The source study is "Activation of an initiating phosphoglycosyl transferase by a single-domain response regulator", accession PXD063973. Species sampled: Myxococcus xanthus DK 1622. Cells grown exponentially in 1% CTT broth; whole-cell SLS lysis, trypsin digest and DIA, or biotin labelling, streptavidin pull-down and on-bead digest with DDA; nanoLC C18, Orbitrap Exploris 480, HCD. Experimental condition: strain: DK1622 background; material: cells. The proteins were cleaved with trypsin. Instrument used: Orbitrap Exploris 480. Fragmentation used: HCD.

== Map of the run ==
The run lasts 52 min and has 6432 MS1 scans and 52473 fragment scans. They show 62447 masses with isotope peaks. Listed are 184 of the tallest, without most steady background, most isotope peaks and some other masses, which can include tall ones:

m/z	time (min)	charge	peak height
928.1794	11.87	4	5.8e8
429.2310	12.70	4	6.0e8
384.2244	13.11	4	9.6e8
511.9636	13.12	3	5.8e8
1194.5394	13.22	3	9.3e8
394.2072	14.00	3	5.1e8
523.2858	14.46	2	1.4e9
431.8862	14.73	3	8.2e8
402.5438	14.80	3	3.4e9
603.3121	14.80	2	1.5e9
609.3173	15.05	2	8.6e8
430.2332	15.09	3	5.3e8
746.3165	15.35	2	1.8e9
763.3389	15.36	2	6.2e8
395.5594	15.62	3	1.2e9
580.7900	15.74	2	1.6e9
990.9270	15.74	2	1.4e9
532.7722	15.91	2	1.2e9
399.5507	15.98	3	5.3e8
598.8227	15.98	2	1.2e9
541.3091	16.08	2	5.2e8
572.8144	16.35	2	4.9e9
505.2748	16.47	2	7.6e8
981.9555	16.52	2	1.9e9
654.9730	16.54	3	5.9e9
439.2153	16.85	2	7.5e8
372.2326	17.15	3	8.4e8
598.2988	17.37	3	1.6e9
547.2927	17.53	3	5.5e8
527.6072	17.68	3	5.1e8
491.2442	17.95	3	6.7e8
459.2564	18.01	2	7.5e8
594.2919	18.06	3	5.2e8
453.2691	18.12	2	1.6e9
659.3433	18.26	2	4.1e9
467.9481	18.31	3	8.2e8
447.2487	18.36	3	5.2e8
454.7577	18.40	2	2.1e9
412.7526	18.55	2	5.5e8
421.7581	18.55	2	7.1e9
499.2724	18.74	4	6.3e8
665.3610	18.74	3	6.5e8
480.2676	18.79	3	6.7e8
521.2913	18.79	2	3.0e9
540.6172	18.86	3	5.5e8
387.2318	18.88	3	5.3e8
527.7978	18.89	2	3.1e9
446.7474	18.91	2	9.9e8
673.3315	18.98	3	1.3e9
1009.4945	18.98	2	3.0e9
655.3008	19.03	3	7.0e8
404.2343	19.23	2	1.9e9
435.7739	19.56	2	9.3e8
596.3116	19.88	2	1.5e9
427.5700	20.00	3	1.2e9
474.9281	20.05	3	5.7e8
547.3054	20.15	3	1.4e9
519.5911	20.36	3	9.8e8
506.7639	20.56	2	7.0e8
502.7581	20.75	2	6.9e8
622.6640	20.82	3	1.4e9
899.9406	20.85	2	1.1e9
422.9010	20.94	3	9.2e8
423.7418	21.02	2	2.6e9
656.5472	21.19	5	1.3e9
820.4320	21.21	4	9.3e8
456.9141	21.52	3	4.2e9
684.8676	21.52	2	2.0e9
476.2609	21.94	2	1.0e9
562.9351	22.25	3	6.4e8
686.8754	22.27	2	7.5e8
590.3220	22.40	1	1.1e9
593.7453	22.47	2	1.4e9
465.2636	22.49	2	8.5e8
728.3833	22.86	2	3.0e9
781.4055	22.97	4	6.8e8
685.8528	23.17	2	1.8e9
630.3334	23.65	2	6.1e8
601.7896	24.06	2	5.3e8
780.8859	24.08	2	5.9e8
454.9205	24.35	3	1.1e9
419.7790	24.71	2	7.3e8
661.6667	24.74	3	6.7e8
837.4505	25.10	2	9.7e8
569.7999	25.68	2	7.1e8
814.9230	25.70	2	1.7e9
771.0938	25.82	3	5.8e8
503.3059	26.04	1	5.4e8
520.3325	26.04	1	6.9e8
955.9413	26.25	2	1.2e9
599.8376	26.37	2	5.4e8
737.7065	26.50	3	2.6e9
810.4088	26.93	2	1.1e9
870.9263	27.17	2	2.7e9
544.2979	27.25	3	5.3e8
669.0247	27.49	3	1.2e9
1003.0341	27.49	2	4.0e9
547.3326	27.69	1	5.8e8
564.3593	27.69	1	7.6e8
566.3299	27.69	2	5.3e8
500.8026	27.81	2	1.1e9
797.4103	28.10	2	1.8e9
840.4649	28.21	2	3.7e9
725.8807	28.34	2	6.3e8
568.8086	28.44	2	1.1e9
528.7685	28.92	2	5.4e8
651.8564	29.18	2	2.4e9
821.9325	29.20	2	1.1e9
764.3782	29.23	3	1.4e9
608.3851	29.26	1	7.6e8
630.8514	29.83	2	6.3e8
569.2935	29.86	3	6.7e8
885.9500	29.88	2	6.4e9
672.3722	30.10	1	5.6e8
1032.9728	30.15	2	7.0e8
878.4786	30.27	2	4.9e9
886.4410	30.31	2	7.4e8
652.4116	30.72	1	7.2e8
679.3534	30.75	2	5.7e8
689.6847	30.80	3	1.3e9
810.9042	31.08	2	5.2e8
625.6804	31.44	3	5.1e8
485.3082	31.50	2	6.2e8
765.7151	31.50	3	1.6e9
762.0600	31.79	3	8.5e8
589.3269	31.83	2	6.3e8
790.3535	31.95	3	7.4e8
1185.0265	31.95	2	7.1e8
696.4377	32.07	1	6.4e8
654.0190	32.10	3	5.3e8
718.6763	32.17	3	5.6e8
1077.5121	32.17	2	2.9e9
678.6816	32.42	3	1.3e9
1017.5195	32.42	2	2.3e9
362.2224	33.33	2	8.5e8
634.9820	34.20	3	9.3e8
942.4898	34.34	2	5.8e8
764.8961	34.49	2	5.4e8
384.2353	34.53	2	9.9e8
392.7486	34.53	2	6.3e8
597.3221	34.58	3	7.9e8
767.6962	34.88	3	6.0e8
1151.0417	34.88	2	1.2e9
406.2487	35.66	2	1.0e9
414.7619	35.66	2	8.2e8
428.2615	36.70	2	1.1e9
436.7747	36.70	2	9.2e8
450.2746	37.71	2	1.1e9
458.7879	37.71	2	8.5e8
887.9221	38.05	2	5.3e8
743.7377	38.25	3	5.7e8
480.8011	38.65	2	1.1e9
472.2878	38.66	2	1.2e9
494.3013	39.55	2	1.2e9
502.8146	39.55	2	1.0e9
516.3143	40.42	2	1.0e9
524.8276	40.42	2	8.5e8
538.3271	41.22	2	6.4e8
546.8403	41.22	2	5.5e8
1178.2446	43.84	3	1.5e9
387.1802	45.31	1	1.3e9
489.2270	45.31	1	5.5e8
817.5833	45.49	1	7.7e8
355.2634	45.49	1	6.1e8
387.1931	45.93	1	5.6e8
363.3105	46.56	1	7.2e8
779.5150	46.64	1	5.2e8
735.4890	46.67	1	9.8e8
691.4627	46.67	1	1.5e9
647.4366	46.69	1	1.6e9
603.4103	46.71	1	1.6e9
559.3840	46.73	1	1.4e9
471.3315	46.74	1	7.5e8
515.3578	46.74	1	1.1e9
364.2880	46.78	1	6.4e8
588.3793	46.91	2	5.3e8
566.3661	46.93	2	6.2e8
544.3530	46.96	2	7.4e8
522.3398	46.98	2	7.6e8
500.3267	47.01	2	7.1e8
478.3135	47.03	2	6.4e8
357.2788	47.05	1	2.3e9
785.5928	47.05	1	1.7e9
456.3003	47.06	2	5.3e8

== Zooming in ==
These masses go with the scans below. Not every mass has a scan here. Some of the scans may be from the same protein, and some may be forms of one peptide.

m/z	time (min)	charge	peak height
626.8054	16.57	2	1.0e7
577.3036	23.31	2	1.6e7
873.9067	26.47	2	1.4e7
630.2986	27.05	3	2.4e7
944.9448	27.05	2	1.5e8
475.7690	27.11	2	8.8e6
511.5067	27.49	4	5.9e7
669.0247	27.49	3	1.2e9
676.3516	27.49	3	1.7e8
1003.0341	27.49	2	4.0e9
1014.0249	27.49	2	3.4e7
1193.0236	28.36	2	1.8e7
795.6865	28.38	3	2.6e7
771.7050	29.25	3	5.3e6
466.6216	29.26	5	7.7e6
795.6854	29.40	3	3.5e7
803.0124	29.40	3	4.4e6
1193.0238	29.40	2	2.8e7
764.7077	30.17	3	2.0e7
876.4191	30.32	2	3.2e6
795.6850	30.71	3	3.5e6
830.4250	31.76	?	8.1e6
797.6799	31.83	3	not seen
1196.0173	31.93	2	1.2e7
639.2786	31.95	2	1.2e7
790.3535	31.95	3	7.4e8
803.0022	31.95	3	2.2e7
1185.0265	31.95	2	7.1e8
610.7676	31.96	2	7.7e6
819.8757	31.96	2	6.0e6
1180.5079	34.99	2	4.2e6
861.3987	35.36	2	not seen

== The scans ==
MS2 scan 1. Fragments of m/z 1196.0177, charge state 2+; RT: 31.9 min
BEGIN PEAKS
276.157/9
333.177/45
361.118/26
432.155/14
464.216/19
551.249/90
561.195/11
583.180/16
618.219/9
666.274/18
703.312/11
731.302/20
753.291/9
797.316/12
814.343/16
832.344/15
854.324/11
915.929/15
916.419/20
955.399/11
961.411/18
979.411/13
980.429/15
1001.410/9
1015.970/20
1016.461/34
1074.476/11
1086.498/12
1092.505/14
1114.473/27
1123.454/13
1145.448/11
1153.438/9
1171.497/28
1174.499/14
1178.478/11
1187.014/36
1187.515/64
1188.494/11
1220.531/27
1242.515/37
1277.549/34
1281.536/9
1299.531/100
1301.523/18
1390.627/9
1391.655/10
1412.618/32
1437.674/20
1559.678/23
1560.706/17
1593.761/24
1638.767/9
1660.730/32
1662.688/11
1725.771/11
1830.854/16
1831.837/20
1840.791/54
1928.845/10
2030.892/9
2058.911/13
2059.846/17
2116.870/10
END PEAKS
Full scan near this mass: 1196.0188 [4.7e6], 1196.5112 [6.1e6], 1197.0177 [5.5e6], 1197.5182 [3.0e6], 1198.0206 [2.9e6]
First choice: no peptide assigned

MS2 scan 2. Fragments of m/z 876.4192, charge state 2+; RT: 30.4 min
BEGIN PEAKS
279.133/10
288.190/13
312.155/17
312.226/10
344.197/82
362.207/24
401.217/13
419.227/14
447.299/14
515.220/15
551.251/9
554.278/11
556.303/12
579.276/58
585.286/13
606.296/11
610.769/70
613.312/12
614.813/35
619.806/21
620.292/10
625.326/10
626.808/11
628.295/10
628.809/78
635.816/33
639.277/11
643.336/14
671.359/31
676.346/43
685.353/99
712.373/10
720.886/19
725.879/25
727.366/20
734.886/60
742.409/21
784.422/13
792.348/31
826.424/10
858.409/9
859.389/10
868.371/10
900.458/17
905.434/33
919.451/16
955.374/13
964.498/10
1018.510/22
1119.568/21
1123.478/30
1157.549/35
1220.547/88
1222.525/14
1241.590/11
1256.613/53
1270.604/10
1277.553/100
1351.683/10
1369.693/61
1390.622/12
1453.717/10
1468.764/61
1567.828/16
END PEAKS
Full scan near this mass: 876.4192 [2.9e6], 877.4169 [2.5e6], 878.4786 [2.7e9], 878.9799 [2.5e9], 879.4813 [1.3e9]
First choice: LTFIGPPASAMDSMGEK
How sure: very likely
Protein: Propionyl-CoA carboxylase, alpha subunit (pccA, Q1DDA2)
Fragment assignments:
344.197 b3-H2O
362.207 b3
419.227 TFIG internal
551.251 y5
610.769 y12(2+)
639.277 y13(2+)
868.371 y8
955.374 y9
1123.478 y11
1220.547 y12
1270.604 b13-H2O
1277.553 y13
1390.622 y14

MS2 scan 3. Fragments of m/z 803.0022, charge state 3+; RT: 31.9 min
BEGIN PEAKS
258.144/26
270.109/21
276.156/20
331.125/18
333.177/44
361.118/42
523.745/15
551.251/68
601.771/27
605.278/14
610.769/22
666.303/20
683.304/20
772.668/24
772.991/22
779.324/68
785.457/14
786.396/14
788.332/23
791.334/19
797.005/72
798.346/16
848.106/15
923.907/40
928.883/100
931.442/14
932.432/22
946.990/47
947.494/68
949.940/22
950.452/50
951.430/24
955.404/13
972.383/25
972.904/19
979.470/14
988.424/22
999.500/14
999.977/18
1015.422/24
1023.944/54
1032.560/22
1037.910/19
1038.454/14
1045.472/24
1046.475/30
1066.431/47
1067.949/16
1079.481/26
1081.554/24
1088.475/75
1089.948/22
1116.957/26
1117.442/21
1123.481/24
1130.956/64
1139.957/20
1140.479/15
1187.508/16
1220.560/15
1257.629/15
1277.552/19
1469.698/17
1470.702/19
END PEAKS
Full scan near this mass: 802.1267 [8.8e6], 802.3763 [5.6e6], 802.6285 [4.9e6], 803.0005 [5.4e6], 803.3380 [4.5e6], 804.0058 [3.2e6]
First choice: unidentified

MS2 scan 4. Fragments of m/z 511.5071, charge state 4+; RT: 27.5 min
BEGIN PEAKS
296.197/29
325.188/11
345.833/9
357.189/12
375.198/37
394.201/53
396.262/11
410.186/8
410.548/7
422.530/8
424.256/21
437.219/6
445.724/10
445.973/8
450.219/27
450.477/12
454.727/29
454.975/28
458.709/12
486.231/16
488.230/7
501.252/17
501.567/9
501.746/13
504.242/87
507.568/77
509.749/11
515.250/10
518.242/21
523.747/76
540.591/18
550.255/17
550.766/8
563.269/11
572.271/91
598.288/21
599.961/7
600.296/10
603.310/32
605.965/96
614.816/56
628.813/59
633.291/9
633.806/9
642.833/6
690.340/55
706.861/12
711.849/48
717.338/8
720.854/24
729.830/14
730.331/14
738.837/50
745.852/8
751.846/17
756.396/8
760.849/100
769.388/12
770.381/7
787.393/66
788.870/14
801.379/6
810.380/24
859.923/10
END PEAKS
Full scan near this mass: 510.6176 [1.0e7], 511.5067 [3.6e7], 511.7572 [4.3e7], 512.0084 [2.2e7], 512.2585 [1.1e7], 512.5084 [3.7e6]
First choice: AGVPVVPGTTEPIPSVEEAR plus a calcium ion in place of two protons (+37.947 Da), site not determined
How sure: toss-up
Protein: Propionyl-CoA carboxylase, alpha subunit (pccA, Q1DDA2), if the peptide is right
Fragment assignments:
296.197 VPV internal
325.188 b4
357.189 y3-H2O
375.198 y3
394.201 y7(2+)
396.262 a5
424.256 b5
454.727 y17(4+)
454.975 y17(4+) iso1
486.231 y4-H2O
504.242 y4
603.310 y5
633.291 y11(2+)
690.340 y6
751.846 y14-H2O(2+)
760.849 y14(2+)
769.388 y7-H2O
787.393 y7
801.379 y15-H2O(2+)
810.380 y15(2+)
859.923 y16(2+)

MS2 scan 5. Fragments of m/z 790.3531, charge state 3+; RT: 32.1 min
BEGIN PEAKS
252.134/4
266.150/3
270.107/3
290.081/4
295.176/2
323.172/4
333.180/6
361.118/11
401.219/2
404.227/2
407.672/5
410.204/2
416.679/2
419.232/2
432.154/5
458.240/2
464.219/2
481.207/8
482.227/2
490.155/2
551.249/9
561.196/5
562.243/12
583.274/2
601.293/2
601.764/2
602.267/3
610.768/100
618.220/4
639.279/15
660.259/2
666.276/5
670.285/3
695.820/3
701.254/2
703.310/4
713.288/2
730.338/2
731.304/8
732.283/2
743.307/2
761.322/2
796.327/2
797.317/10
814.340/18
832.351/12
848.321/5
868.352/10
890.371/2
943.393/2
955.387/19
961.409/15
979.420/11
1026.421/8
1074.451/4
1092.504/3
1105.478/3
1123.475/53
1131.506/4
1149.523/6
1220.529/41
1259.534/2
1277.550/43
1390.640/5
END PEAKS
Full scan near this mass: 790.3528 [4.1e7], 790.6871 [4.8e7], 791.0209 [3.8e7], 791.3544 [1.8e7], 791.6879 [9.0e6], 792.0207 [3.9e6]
Relative to scan 2, the neutral mass is about 617.21 Da heavier. Shared peaks include that scan's y8, y9, y11, y12, y12(2+), y13, y13(2+) and y14. Moved by the same mass: that scan's b3 to 979.420 (b9 here).
First choice: AC(+57.02)EAEGLTFIGPPASAMDSMGEK
How sure: near certain
Protein: Propionyl-CoA carboxylase, alpha subunit (pccA, Q1DDA2)
Fragment assignments:
252.134 GPP internal
266.150 PPA internal
290.081 C(+57.02)E internal
323.172 GPPA internal
333.180 y3
361.118 b3
419.232 GLTF internal
432.154 b4
464.219 y4
551.249 y5
561.196 b5
562.243 y11(2+)
601.764 y12-H2O(2+)
610.768 y12(2+)
618.220 b6
639.279 y13(2+)
666.276 y6
695.820 y14(2+)
703.310 a7
713.288 b7-H2O
731.304 b7
797.317 y7
814.340 b8-H2O
832.351 b8
868.352 y8
955.387 y9
961.409 b9-H2O
979.420 b9
1026.421 y10
1092.504 b10
1123.475 y11
1131.506 b11-H2O
1149.523 b11
1220.529 y12
1259.534 y13-H2O
1277.550 y13
1390.640 y14

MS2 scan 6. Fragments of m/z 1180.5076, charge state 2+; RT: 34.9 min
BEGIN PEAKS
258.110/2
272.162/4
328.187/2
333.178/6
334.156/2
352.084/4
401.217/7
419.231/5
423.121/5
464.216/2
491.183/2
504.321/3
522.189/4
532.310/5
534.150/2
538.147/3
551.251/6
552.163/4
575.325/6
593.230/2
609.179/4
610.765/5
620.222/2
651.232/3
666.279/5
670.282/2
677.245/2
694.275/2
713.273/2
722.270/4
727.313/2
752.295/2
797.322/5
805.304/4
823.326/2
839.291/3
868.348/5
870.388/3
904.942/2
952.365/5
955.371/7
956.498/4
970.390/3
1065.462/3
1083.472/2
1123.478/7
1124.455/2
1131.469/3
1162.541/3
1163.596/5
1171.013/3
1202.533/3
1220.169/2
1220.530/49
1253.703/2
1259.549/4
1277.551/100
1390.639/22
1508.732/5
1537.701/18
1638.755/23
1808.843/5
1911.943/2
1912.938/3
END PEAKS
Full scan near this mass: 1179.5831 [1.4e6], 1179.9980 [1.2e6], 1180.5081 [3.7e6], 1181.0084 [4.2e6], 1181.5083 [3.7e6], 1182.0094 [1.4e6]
Compared with scan 5, the neutral mass is about 9.04 Da lighter. The peaks in common include scan 5's y7, y8, y9, y11, y12, y12(2+), y13 and y14. Shifted by that mass: that scan's b3 to 352.084, b4 to 423.121, b5 to 552.163, b6 to 609.179, b7 to 722.270.
First choice: AC(+47.98)EAEGLTFIGPPASAMDSMGEK
How sure: very likely
Protein: Propionyl-CoA carboxylase, alpha subunit (pccA, Q1DDA2)
Fragment assignments:
258.110 AEG internal
272.162 GLT internal
333.178 y3
352.084 b3
419.231 GLTF internal
423.121 b4
464.216 y4
534.150 b5-H2O
551.251 y5
552.163 b5
609.179 b6
610.765 y12(2+)
666.279 y6
694.275 a7
722.270 b7
797.322 y7
805.304 b8-H2O
823.326 b8
868.348 y8
904.942 y18(2+)
952.365 b9-H2O
955.371 y9
970.390 b9
1065.462 b10-H2O
1083.472 b10
1123.478 y11
1202.533 y12-H2O
1220.530 y12
1259.549 y13-H2O
1277.551 y13
1390.639 y14
1537.701 y15
1638.755 y16
1808.843 y18

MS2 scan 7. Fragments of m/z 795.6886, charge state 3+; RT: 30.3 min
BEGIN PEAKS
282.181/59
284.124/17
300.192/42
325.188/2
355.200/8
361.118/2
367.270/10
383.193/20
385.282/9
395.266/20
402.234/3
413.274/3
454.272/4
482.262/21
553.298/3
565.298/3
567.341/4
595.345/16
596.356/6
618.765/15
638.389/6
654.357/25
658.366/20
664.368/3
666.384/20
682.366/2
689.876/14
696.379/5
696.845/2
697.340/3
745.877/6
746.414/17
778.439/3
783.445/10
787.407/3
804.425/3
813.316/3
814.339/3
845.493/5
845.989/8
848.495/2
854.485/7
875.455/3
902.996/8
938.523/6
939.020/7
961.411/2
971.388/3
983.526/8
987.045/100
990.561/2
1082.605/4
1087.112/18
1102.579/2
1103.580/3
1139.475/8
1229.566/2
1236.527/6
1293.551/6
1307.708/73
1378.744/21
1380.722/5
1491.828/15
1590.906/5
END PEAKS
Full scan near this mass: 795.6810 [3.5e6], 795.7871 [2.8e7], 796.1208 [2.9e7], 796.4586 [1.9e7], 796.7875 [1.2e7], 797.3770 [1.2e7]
Against scan 5, this peptide measures about 16.01 Da heavier. Recurring here: scan 5's b3. Shifted by that mass, divided by the ion's charge: scan 5's y7 to 813.316, y9 to 971.388, y11 to 1139.475, y12 to 1236.527, y12(2+) to 618.765.
First choice: AC(+57.02)EAEGLTFIGPPASAMDSM(+15.99)GEK
How sure: likely
Competing matches: AC(+57.02)EAEGLTFIGPPASAM(+15.99)DSMGEK (long shot)
Protein: Propionyl-CoA carboxylase, alpha subunit (pccA, Q1DDA2)
Fragment assignments, assuming the first:
284.124 y5(2+)
361.118 b3
618.765 y12(2+)
813.316 y7
814.339 b8-H2O
961.411 b9-H2O
971.388 y9
1139.475 y11
1236.527 y12
1293.551 y13
Likely also present: LVSIPADVVLAPQVEAPRQPTGK (3+), giving b3 300.192, y4 402.234, b4 413.274, y7 783.445, y8 854.485, y9 983.526, y10 1082.605, y12 1307.708, y13 1378.744, y14 1491.828, y15 1590.906

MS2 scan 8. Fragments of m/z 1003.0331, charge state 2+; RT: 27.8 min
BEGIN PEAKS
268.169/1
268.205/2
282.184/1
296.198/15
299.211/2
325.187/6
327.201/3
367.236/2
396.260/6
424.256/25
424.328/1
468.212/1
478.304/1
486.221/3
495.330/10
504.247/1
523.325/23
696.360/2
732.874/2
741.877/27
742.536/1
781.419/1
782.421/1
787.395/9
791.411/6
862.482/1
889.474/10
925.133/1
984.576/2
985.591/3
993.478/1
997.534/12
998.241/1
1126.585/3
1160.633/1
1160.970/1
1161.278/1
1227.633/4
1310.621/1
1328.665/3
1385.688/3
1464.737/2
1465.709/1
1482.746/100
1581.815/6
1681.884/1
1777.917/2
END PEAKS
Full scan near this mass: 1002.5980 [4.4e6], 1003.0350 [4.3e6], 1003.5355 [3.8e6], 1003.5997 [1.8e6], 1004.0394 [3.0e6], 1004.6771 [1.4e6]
First choice: AGVPVVPGTTEPIPSVEEAR
How sure: near certain
Protein: Propionyl-CoA carboxylase, alpha subunit (pccA, Q1DDA2)
Fragment assignments:
296.198 VPV internal
325.187 b4
396.260 a5
424.256 b5
486.221 PGTTE internal
495.330 a6
504.247 y4
523.325 b6
732.874 y14-H2O(2+)
741.877 y14(2+)
787.395 y7
791.411 y15(2+)
889.474 y17(2+)
997.534 y9
1126.585 y10
1227.633 y11
1328.665 y12
1385.688 y13
1464.737 y14-H2O
1465.709 y14-NH3
1482.746 y14
1581.815 y15

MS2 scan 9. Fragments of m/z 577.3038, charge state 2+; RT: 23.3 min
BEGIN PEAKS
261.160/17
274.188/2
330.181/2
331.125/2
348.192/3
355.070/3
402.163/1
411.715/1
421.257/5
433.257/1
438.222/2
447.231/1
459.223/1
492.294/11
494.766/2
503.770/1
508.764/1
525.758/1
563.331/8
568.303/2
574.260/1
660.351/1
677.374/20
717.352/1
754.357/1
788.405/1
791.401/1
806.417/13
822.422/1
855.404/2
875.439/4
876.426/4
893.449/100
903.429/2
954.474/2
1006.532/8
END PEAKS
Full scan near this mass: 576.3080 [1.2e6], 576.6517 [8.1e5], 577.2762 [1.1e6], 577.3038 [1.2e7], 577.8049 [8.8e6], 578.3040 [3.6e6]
First choice: FLSENAAFVR
How sure: near certain
Protein: Propionyl-CoA carboxylase, alpha subunit (pccA, Q1DDA2)
Fragment assignments:
261.160 b2
274.188 y2
330.181 b3-H2O
331.125 SEN internal
348.192 b3
402.163 SENA internal
421.257 y3
438.222 y8-H2O(2+)
447.231 y8(2+)
459.223 b4-H2O
492.294 y4
494.766 y9-H2O(2+)
503.770 y9(2+)
563.331 y5
568.303 precursor-H2O(2+)
660.351 y6-NH3
677.374 y6
788.405 y7-H2O
806.417 y7
875.439 y8-H2O
876.426 y8-NH3
893.449 y8
1006.532 y9

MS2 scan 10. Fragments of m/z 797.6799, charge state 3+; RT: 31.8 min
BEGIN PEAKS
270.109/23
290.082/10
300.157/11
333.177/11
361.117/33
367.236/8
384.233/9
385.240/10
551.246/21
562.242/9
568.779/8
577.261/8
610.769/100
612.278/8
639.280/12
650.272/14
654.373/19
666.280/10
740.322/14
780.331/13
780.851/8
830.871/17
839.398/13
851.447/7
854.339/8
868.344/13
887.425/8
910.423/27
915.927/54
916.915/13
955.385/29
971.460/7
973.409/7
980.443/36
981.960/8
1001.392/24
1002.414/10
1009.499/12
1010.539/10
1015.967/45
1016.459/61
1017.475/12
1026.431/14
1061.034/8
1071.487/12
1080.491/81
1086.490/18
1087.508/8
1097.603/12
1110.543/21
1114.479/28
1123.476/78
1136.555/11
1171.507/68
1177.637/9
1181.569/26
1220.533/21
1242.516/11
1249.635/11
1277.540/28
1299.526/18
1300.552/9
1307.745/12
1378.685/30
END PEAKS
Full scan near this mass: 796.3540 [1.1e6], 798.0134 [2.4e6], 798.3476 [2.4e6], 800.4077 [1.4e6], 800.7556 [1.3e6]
First choice: unknown

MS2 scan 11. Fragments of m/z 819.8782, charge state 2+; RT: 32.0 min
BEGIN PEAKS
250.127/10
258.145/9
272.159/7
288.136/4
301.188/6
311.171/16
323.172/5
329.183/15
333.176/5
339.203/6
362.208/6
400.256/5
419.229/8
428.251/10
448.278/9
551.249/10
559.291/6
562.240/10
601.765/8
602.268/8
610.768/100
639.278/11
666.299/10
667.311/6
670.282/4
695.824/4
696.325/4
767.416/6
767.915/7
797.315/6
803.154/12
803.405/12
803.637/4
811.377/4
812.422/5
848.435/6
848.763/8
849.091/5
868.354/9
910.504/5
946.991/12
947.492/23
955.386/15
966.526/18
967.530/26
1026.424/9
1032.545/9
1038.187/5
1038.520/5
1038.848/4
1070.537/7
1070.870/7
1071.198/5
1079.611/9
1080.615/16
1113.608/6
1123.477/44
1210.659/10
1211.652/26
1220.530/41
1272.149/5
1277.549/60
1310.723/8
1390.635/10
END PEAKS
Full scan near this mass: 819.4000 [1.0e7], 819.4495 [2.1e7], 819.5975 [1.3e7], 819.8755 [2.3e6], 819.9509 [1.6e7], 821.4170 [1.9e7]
Against scan 2, this peptide measures about 113.08 Da lighter. Shared peaks include that scan's y8, y9, y11, y12, y12(2+), y13, y13(2+) and y14.
First choice: TFIGPPASAMDSMGEK
How sure: near certain
Protein: Propionyl-CoA carboxylase, alpha subunit (pccA, Q1DDA2)
Fragment assignments:
258.145 y2-H2O
323.172 GPPA internal
333.176 y3
362.208 b3
419.229 b4
551.249 y5
562.240 y11(2+)
601.765 y12-H2O(2+)
602.268 y12-H2O(2+) iso1
610.768 y12(2+)
639.278 y13(2+)
695.824 y14(2+)
696.325 y14(2+) iso1
797.315 y7
868.354 y8
955.386 y9
1026.424 y10
1123.477 y11
1220.530 y12
1277.549 y13
1390.635 y14

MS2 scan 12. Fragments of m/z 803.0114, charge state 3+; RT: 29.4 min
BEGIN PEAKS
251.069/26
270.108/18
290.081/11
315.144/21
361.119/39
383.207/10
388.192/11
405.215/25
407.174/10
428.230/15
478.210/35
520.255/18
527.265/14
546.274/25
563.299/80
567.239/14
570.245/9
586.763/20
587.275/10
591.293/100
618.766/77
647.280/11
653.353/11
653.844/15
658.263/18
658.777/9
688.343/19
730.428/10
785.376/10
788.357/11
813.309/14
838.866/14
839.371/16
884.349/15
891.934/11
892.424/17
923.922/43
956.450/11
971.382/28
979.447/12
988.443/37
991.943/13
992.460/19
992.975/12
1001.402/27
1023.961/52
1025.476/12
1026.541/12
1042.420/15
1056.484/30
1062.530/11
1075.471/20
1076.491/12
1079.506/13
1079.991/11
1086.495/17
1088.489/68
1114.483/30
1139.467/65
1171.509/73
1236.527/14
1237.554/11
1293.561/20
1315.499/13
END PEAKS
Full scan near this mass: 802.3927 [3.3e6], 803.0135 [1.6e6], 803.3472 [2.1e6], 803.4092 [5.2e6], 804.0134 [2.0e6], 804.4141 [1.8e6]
First choice: not identified

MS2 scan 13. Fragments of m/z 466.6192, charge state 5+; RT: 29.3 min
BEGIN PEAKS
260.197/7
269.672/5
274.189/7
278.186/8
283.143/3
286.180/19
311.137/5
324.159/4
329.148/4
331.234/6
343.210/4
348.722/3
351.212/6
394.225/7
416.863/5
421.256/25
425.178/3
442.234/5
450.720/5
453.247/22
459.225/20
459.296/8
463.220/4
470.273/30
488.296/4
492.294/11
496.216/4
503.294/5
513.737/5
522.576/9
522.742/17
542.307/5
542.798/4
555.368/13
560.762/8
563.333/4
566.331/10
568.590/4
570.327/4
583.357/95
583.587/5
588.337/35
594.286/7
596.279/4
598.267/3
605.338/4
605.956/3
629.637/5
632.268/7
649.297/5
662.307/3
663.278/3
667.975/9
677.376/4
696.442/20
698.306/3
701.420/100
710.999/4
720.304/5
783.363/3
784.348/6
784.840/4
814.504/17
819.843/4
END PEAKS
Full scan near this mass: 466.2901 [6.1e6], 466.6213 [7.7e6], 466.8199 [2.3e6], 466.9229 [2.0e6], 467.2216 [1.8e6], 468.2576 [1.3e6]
Relative to scan 9, this peptide measures about 1175.47 Da heavier. Recurring here: scan 9's y2, y3, y4, y5 and y6.
First choice: QAGADAIHPGYGFLSENAAFVR and a calcium ion in place of two protons (+37.947 Da), position not fixed by the fragments
How sure: very likely
Protein: Propionyl-CoA carboxylase, alpha subunit (pccA, Q1DDA2)
Fragment assignments:
274.189 y2
311.137 b4-NH3
421.256 y3
425.178 b5-H2O
450.720 b10-H2O(2+)
463.220 precursor-NH3(5+)
492.294 y4
496.216 b6-H2O
513.737 y9-H2O(2+)
522.742 y9(2+)
560.762 b12-H2O(2+)
563.333 y5
596.279 y10(2+)
605.956 y16(3+)
629.637 y17(3+)
667.975 y18(3+)
677.376 y6
783.363 y14(2+)

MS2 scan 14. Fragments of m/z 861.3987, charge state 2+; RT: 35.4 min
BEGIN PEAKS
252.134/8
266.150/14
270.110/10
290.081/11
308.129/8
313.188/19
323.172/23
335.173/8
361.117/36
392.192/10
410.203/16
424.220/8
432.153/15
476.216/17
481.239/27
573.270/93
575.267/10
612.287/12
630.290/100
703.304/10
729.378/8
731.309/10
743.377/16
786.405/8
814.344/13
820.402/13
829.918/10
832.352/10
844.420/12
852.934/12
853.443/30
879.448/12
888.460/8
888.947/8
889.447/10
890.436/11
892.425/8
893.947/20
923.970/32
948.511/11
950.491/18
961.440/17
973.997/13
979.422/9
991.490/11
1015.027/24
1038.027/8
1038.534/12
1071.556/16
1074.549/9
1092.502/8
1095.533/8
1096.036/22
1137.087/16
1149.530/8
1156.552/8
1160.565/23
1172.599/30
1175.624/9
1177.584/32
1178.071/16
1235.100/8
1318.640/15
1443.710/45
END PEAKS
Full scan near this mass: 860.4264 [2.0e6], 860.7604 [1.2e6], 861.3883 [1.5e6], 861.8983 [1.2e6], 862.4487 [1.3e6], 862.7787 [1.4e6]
Against scan 5, this peptide measures about 647.25 Da lighter. Shared peaks include that scan's b3, b4, b7, b8, b9, b10 and b11. Moved by the same mass: scan 5's y9 to 308.129 (y3 here), y11 to 476.216 (y5 here), y12 to 573.270 (y6 here), y13 to 630.290 (y7 here), y14 to 743.377 (y8 here).
First choice: AC(+57.02)EAEGLTFIGPPASAM
How sure: near certain
Protein: Propionyl-CoA carboxylase, alpha subunit (pccA, Q1DDA2)
Fragment assignments:
252.134 GPP internal
266.150 PPA internal
308.129 y3
323.172 GPPA internal
361.117 b3
424.220 PPASA internal
432.153 b4
476.216 y5
573.270 y6
612.287 y7-H2O
630.290 y7
703.304 a7
731.309 b7
743.377 y8
814.344 b8-H2O
832.352 b8
890.436 y9
979.422 b9
991.490 y10
1092.502 b10
1149.530 b11

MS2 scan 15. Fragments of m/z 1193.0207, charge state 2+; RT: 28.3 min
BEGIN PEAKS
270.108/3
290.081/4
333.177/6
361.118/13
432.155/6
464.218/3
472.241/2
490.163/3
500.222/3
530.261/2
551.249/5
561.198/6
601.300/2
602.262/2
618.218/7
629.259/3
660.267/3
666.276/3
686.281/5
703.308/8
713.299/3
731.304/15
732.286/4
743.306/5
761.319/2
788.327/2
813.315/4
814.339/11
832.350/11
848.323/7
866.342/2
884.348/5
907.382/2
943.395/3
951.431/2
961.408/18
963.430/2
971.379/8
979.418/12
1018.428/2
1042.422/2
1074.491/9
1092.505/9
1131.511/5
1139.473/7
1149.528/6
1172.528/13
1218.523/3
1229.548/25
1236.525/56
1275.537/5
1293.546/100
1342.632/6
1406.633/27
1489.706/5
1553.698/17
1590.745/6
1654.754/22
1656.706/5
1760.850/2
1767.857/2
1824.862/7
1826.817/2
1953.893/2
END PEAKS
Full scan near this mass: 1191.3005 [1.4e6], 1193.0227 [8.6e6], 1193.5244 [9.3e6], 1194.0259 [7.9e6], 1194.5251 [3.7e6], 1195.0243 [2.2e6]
Compared with scan 5, this peptide measures about 15.99 Da heavier. Recurring here: scan 5's b8, b9, b10, b11, y3, y4, y5 and y6. Shifted by that mass: that scan's y7 to 813.315, y8 to 884.348, y9 to 971.379, y10 to 1042.422, y11 to 1139.473.
First choice: AC(+57.02)EAEGLTFIGPPASAM(+15.99)DSMGEK
How sure: near certain
Protein: Propionyl-CoA carboxylase, alpha subunit (pccA, Q1DDA2)
Fragment assignments:
290.081 C(+57.02)E internal
333.177 y3
361.118 b3
432.155 b4
464.218 y4
490.163 C(+57.02)EAE internal
551.249 y5
561.198 b5
618.218 b6
666.276 y6
703.308 a7
713.299 b7-H2O
731.304 b7
813.315 y7
814.339 b8-H2O
832.350 b8
866.342 y8-H2O
884.348 y8
907.382 y9-CH4SO
951.431 a9
961.408 b9-H2O
971.379 y9
979.418 b9
1042.422 y10
1074.491 b10-H2O
1092.505 b10
1131.511 b11-H2O
1139.473 y11
1149.528 b11
1172.528 y12-CH4SO
1218.523 y12-H2O
1229.548 y13-CH4SO
1236.525 y12
1275.537 y13-H2O
1293.546 y13
1342.632 y14-CH4SO
1406.633 y14
1489.706 y15-CH4SO
1553.698 y15
1590.745 y16-CH4SO
1654.754 y16
1760.850 y18-CH4SO
1824.862 y18
1953.893 y19

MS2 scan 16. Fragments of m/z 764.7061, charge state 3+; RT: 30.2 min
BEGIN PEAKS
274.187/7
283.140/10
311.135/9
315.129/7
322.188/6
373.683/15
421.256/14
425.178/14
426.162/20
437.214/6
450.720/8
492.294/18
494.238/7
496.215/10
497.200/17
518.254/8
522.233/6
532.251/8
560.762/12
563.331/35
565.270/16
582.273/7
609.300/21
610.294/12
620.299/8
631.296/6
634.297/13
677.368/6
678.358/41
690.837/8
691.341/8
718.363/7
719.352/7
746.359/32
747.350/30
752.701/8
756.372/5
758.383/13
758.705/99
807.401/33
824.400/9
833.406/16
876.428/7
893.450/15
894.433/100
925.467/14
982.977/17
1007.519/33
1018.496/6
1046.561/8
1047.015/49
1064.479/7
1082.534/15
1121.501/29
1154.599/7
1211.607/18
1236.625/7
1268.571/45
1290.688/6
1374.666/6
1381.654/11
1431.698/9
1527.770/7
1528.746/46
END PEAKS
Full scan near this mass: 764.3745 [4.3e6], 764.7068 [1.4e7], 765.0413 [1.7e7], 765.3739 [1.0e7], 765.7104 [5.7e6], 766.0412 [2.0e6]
Compared with scan 13, the neutral mass is about 36.96 Da lighter. Recurring here: that scan's y2, y3, y4 and y5.
First choice: QAGADAIHPGYGFLSEN(+0.98)AAFVR
How sure: near certain
Protein: Propionyl-CoA carboxylase, alpha subunit (pccA, Q1DDA2)
Fragment assignments:
274.187 y2
311.135 b4-NH3
315.129 AGAD internal
322.188 AIH internal
373.683 b8-H2O(2+)
421.256 y3
425.178 b5-H2O
426.162 b5-NH3
437.214 DAIH internal
450.720 b10-H2O(2+)
492.294 y4
496.215 b6-H2O
497.200 b6-NH3
522.233 PGYGF internal
532.251 b11-H2O(2+)
560.762 b12-H2O(2+)
563.331 y5
609.300 b7-H2O
634.297 b13-H2O(2+)
678.358 y6
690.837 b14-H2O(2+)
691.341 b14-H2O(2+) iso1
746.359 b8-H2O
747.350 b8-NH3
758.705 precursor-H2O(3+)
807.401 y7
824.400 y15-H2O(2+)
833.406 y15(2+)
876.428 y8-H2O
894.433 y8
925.467 y17(2+)
982.977 y18(2+)
1007.519 y9
1018.496 y19(2+)
1047.015 y20(2+)
1064.479 b11-NH3
1082.534 y21(2+)
1121.501 b12-NH3
1211.607 y11
1268.571 b13-NH3
1374.666 y12
1381.654 b14-NH3
1431.698 y13
1528.746 y14

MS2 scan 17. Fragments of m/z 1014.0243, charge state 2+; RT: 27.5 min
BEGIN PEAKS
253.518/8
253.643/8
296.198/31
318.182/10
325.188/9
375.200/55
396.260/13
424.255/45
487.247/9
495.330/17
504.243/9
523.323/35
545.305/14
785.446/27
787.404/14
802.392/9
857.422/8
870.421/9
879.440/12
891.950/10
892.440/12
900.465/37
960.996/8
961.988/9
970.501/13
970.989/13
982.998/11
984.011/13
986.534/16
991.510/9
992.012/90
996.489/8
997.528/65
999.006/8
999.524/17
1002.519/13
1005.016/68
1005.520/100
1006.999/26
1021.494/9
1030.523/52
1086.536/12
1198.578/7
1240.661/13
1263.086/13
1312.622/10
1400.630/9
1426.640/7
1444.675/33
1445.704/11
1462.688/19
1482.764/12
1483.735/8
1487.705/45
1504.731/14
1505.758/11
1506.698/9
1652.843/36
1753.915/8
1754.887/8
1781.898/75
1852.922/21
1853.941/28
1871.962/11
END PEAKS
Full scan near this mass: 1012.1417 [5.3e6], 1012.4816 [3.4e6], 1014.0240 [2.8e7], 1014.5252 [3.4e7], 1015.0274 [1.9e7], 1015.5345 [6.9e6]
Relative to scan 8, the neutral mass is about 21.98 Da heavier. The peaks in common include scan 8's b4, b5, b6, y4, y7 and y9. Shifted by that mass, divided by the ion's charge: that scan's y14 to 1504.731, y15(2+) to 802.392.
First choice: AGVPVVPGTTEPIPSVEEAR plus a sodium ion in place of a proton (+21.982 Da), site not determined
How sure: very likely
Protein: Propionyl-CoA carboxylase, alpha subunit (pccA, Q1DDA2)
Fragment assignments:
296.198 VPV internal
325.188 b4
375.200 y3
396.260 a5
424.255 b5
495.330 a6
504.243 y4
523.323 b6
787.404 y7
802.392 y15(2+)
891.950 y17-NH3(2+)
900.465 y8
997.528 y9
1002.519 a11
1005.016 precursor-H2O(2+)
1005.520 precursor-NH3(2+)
1030.523 b11
1240.661 b13
1487.705 y14-NH3
1504.731 y14
1652.843 b17
1781.898 b18
1852.922 b19
1853.941 b19 iso1

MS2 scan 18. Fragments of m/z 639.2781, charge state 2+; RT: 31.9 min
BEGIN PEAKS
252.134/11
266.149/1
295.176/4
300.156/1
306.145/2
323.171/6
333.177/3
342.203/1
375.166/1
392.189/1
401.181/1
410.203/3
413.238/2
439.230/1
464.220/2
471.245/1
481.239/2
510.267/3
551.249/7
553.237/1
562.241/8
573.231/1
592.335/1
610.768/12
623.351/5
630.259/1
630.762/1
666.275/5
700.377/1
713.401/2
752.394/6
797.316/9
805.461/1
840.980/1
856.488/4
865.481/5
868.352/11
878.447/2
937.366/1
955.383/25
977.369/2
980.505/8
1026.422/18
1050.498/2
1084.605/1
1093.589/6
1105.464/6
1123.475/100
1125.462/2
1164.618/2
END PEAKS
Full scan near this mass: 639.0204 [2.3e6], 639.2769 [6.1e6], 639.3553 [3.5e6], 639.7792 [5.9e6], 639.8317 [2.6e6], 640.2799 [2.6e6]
Against scan 11, this peptide measures about 361.20 Da lighter. The two peak together, so the shorter may have broken off the longer in the ion source. The peaks in common include that scan's y5, y7, y8, y9, y10, y11, y11(2+) and y12(2+).
First choice: GPPASAMDSMGEK
How sure: near certain
Protein: Propionyl-CoA carboxylase, alpha subunit (pccA, Q1DDA2)
Fragment assignments:
252.134 b3
266.149 PPA internal
295.176 a4
323.171 b4
333.177 y3
392.189 b5-H2O
410.203 b5
464.220 y4
481.239 b6
551.249 y5
553.237 y11-H2O(2+)
562.241 y11(2+)
573.231 PASAMD internal
610.768 y12(2+)
630.762 precursor-NH3(2+)
666.275 y6
797.316 y7
868.352 y8
937.366 y9-H2O
955.383 y9
1026.422 y10
1105.464 y11-H2O
1123.475 y11

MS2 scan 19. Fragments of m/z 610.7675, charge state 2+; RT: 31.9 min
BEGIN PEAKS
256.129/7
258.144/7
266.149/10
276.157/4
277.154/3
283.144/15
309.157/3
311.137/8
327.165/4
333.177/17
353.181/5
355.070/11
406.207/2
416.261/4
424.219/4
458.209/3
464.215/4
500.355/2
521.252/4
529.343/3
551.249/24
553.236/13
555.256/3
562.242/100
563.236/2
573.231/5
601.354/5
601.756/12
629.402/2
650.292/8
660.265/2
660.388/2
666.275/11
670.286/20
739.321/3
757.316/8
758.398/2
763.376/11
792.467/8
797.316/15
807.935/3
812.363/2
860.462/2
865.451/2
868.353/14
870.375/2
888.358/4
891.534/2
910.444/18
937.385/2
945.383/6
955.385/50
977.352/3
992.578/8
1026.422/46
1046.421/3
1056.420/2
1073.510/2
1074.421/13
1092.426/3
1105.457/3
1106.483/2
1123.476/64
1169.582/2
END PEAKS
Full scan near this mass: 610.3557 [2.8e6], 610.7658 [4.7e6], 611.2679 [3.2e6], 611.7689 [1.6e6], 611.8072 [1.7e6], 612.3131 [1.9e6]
Against scan 18, the neutral mass is about 57.02 Da lighter. The two peak together, so the shorter may have broken off the longer in the ion source. Recurring here: scan 18's y5, y6, y7, y8, y9, y10, y11 and y11(2+). Moved by the same mass: that scan's b4 to 266.149 (b3 here), b5 to 353.181 (b4 here), b6 to 424.219 (b5 here).
First choice: PPASAMDSMGEK
How sure: near certain
Protein: Propionyl-CoA carboxylase, alpha subunit (pccA, Q1DDA2)
Fragment assignments:
256.129 PAS internal
258.144 y2-H2O
266.149 b3
276.157 y2
327.165 PASA internal
333.177 y3
353.181 b4
406.207 b5-H2O
424.219 b5
458.209 PASAM internal
464.215 y4
551.249 y5
553.236 y11-H2O(2+)
555.256 b6
562.242 y11(2+)
573.231 PASAMD internal
601.756 precursor-H2O(2+)
666.275 y6
670.286 b7
757.316 b8
797.316 y7
868.353 y8
888.358 b9
945.383 b10
955.385 y9
1026.422 y10
1046.421 a11
1056.420 b11-H2O
1074.421 b11
1105.457 y11-H2O
1123.476 y11

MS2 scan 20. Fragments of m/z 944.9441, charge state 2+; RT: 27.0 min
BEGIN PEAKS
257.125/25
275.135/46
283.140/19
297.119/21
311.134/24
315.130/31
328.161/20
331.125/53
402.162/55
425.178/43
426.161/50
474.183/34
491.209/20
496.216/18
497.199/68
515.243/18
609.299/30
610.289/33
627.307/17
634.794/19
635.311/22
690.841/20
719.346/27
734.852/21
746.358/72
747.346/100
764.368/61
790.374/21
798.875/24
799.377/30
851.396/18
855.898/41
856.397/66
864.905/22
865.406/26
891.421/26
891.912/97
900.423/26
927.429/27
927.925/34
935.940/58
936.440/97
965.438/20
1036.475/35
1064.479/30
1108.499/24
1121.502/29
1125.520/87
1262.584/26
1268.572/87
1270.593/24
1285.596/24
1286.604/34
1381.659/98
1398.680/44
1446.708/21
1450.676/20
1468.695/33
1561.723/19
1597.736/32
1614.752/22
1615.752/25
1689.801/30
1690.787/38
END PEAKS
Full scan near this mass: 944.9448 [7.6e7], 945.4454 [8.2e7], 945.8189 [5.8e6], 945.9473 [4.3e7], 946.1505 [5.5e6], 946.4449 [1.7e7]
Compared with scan 16, the neutral mass is about 403.22 Da lighter. Shifted by that mass: scan 16's y6 to 275.135 (y3 here), y8 to 491.209 (y5 here), y14 to 1125.520 (y11 here).
First choice: QAGADAIHPGYGFLSENAA
How sure: near certain
Protein: Propionyl-CoA carboxylase, alpha subunit (pccA, Q1DDA2)
Fragment assignments:
257.125 b3
275.135 y3
297.119 ENA-H2O internal
311.134 b4-NH3
315.130 ENA internal
328.161 b4
331.125 SEN internal
402.162 SENA internal
425.178 b5-H2O
426.161 b5-NH3
474.183 y5-NH3
491.209 y5
496.216 b6-H2O
497.199 b6-NH3
609.299 b7-H2O
610.289 b7-NH3
627.307 b7
634.794 b13-NH3(2+)
690.841 b14-H2O(2+)
734.852 b15-NH3(2+)
746.358 b8-H2O
747.346 b8-NH3
764.368 b8
790.374 y8-H2O
798.875 b16-H2O(2+)
799.377 b16-NH3(2+)
855.898 b17-H2O(2+)
856.397 b17-NH3(2+)
864.905 b17(2+)
865.406 b17(2+) iso1
891.421 b18-H2O(2+)
891.912 b18-NH3(2+)
900.423 b18(2+)
935.940 precursor-H2O(2+)
936.440 precursor-NH3(2+)
1064.479 b11-NH3
1108.499 y11-NH3
1121.502 b12-NH3
1125.520 y11
1262.584 y12
1268.572 b13-NH3
1285.596 b13
1286.604 b13 iso1
1381.659 b14-NH3
1398.680 b14
1446.708 y14
1468.695 b15-NH3
1561.723 y15
1597.736 b16-NH3
1614.752 b16
1615.752 y16-NH3
1689.801 y17

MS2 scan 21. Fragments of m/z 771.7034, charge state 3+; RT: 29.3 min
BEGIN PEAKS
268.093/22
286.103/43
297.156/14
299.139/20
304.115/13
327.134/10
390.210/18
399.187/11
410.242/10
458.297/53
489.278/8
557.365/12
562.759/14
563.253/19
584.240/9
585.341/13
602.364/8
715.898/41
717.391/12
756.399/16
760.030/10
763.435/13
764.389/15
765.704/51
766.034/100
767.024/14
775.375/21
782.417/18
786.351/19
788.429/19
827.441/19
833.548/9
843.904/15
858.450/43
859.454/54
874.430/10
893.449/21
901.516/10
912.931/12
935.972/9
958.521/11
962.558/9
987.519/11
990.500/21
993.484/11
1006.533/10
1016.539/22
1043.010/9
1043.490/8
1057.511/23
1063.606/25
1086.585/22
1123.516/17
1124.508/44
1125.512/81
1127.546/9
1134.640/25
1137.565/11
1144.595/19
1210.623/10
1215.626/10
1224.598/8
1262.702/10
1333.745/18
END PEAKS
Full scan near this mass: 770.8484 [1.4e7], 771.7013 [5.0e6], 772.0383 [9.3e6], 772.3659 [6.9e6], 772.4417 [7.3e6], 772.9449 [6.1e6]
First choice: no confident match

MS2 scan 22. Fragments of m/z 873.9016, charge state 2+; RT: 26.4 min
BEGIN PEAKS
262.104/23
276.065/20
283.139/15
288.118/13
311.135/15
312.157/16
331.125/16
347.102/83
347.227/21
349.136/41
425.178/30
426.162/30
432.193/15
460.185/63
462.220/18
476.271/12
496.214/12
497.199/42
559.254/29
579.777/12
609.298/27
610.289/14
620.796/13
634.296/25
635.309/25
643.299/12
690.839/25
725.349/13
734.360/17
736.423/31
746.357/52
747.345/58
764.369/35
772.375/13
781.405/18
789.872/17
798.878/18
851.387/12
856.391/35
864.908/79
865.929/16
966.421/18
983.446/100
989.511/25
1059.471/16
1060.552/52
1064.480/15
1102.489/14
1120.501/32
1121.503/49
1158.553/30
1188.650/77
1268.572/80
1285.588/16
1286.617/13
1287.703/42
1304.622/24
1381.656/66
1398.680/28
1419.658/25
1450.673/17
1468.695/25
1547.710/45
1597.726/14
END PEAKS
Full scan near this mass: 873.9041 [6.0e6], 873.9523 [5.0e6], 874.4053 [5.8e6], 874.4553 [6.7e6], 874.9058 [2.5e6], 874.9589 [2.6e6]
Compared with scan 20, the neutral mass is about 142.09 Da lighter. The peaks in common include scan 20's b8, b13 and b14. Shifted by that mass: scan 20's y11 to 983.446 (y9 here), y12 to 1120.501 (y10 here), y14 to 1304.622 (y12 here), y15 to 1419.658 (y13 here), y17 to 1547.710 (y15 here).
First choice: QAGADAIHPGYGFLSEN
How sure: very likely
Protein: Propionyl-CoA carboxylase, alpha subunit (pccA, Q1DDA2)
Fragment assignments:
262.104 y2
311.135 b4-NH3
331.125 y3-H2O
349.136 y3
425.178 b5-H2O
426.162 b5-NH3
462.220 y4
496.214 b6-H2O
497.199 b6-NH3
610.289 b7-NH3
634.296 b13-H2O(2+)
643.299 b13(2+)
690.839 b14-H2O(2+)
734.360 b15-H2O(2+)
746.357 b8-H2O
747.345 b8-NH3
764.369 b8
798.878 b16-H2O(2+)
864.908 precursor-H2O(2+)
966.421 y9-NH3
983.446 y9
1064.480 b11-NH3
1102.489 y10-H2O
1120.501 y10
1121.503 b12-NH3
1268.572 b13-NH3
1285.588 b13
1286.617 y12-H2O
1304.622 y12
1381.656 b14-NH3
1398.680 b14
1419.658 y13
1468.695 b15-NH3
1547.710 y15
1597.726 b16-NH3

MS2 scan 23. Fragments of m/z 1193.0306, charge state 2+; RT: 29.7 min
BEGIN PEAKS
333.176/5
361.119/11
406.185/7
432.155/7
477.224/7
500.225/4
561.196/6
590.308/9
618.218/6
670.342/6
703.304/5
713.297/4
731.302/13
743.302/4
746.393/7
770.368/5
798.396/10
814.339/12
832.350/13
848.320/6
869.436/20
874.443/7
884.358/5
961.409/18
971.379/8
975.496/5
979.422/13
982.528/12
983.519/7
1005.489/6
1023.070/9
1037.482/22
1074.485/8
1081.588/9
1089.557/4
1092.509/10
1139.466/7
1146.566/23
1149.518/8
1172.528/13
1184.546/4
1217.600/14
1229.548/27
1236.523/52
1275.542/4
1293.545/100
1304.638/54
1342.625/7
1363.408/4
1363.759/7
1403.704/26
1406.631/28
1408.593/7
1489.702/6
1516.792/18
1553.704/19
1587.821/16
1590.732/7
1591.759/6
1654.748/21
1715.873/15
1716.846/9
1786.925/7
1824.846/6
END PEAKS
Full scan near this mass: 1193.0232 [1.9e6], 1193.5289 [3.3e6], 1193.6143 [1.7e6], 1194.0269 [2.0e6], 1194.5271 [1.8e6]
The same precursor as scan 15. A modification may sit on another residue here, which would move the fragments between the two sites. Recurring here: that scan's y9, y11, y12, y13, y14, y15, y16 and y18.
First choice: AC(+57.02)EAEGLTFIGPPASAMDSM(+15.99)GEK
How sure: very likely
Protein: Propionyl-CoA carboxylase, alpha subunit (pccA, Q1DDA2)
Fragment assignments:
333.176 y3
361.119 b3
432.155 b4
561.196 b5
618.218 b6
703.304 a7
713.297 b7-H2O
731.302 b7
814.339 b8-H2O
832.350 b8
884.358 y8
961.409 b9-H2O
971.379 y9
979.422 b9
1074.485 b10-H2O
1092.509 b10
1139.466 y11
1149.518 b11
1172.528 y12-CH4SO
1229.548 y13-CH4SO
1236.523 y12
1275.542 y13-H2O
1293.545 y13
1342.625 y14-CH4SO
1406.631 y14
1489.702 y15-CH4SO
1553.704 y15
1654.748 y16
1824.846 y18

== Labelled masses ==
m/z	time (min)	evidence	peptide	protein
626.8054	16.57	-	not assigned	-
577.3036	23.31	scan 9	FLSENAAFVR	pccA
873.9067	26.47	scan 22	QAGADAIHPGYGFLSEN	pccA
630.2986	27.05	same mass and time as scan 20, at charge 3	QAGADAIHPGYGFLSENAA	pccA
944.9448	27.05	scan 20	QAGADAIHPGYGFLSENAA	pccA
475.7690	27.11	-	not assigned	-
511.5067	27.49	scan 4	AGVPVVPGTTEPIPSVEEAR with a calcium ion in place of two protons (+37.947 Da) (unlocalised) (only a guess)	pccA, if the peptide is right
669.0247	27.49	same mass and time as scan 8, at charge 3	AGVPVVPGTTEPIPSVEEAR	pccA
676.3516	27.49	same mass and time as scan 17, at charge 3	AGVPVVPGTTEPIPSVEEAR plus a sodium ion in place of a proton (+21.982 Da), site not determined	pccA
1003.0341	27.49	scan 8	AGVPVVPGTTEPIPSVEEAR	pccA
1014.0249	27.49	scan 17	AGVPVVPGTTEPIPSVEEAR with a sodium ion in place of a proton (+21.982 Da) (unlocalised)	pccA
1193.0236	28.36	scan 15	AC(+57.02)EAEGLTFIGPPASAM(+15.99)DSMGEK	pccA
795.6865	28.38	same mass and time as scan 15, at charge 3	AC(+57.02)EAEGLTFIGPPASAM(+15.99)DSMGEK	pccA
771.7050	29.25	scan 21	not assigned	-
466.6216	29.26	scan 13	QAGADAIHPGYGFLSENAAFVR plus a calcium ion in place of two protons (+37.947 Da), site not determined	pccA
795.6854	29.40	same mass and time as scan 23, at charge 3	AC(+57.02)EAEGLTFIGPPASAMDSM(+15.99)GEK	pccA
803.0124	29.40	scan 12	not assigned	-
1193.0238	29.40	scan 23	AC(+57.02)EAEGLTFIGPPASAMDSM(+15.99)GEK	pccA
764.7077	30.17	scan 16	QAGADAIHPGYGFLSEN(+0.98)AAFVR	pccA
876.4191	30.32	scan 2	LTFIGPPASAMDSMGEK	pccA
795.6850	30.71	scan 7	AC(+57.02)EAEGLTFIGPPASAMDSM(+15.99)GEK (site uncertain)	pccA
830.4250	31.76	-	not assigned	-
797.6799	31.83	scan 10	not assigned	-
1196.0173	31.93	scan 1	not assigned	-
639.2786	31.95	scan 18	GPPASAMDSMGEK	pccA
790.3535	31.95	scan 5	AC(+57.02)EAEGLTFIGPPASAMDSMGEK	pccA
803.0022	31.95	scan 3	not assigned	-
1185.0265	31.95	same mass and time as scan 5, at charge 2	AC(+57.02)EAEGLTFIGPPASAMDSMGEK	pccA
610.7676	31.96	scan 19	PPASAMDSMGEK	pccA
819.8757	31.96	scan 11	TFIGPPASAMDSMGEK	pccA
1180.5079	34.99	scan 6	AC(+47.98)EAEGLTFIGPPASAMDSMGEK	pccA
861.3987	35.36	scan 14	AC(+57.02)EAEGLTFIGPPASAM	pccA

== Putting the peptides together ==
- Scans 2, 5, 6, 7, 8, 9, 11, 13, 14, 15, 16, 17, 18, 19, 20, 22 and 23: 11 peptides of Propionyl-CoA carboxylase, alpha subunit (pccA, Q1DDA2). These scans cover residues 74-118 and 128-147 of its 505 residues. Scan 4 may belong here too.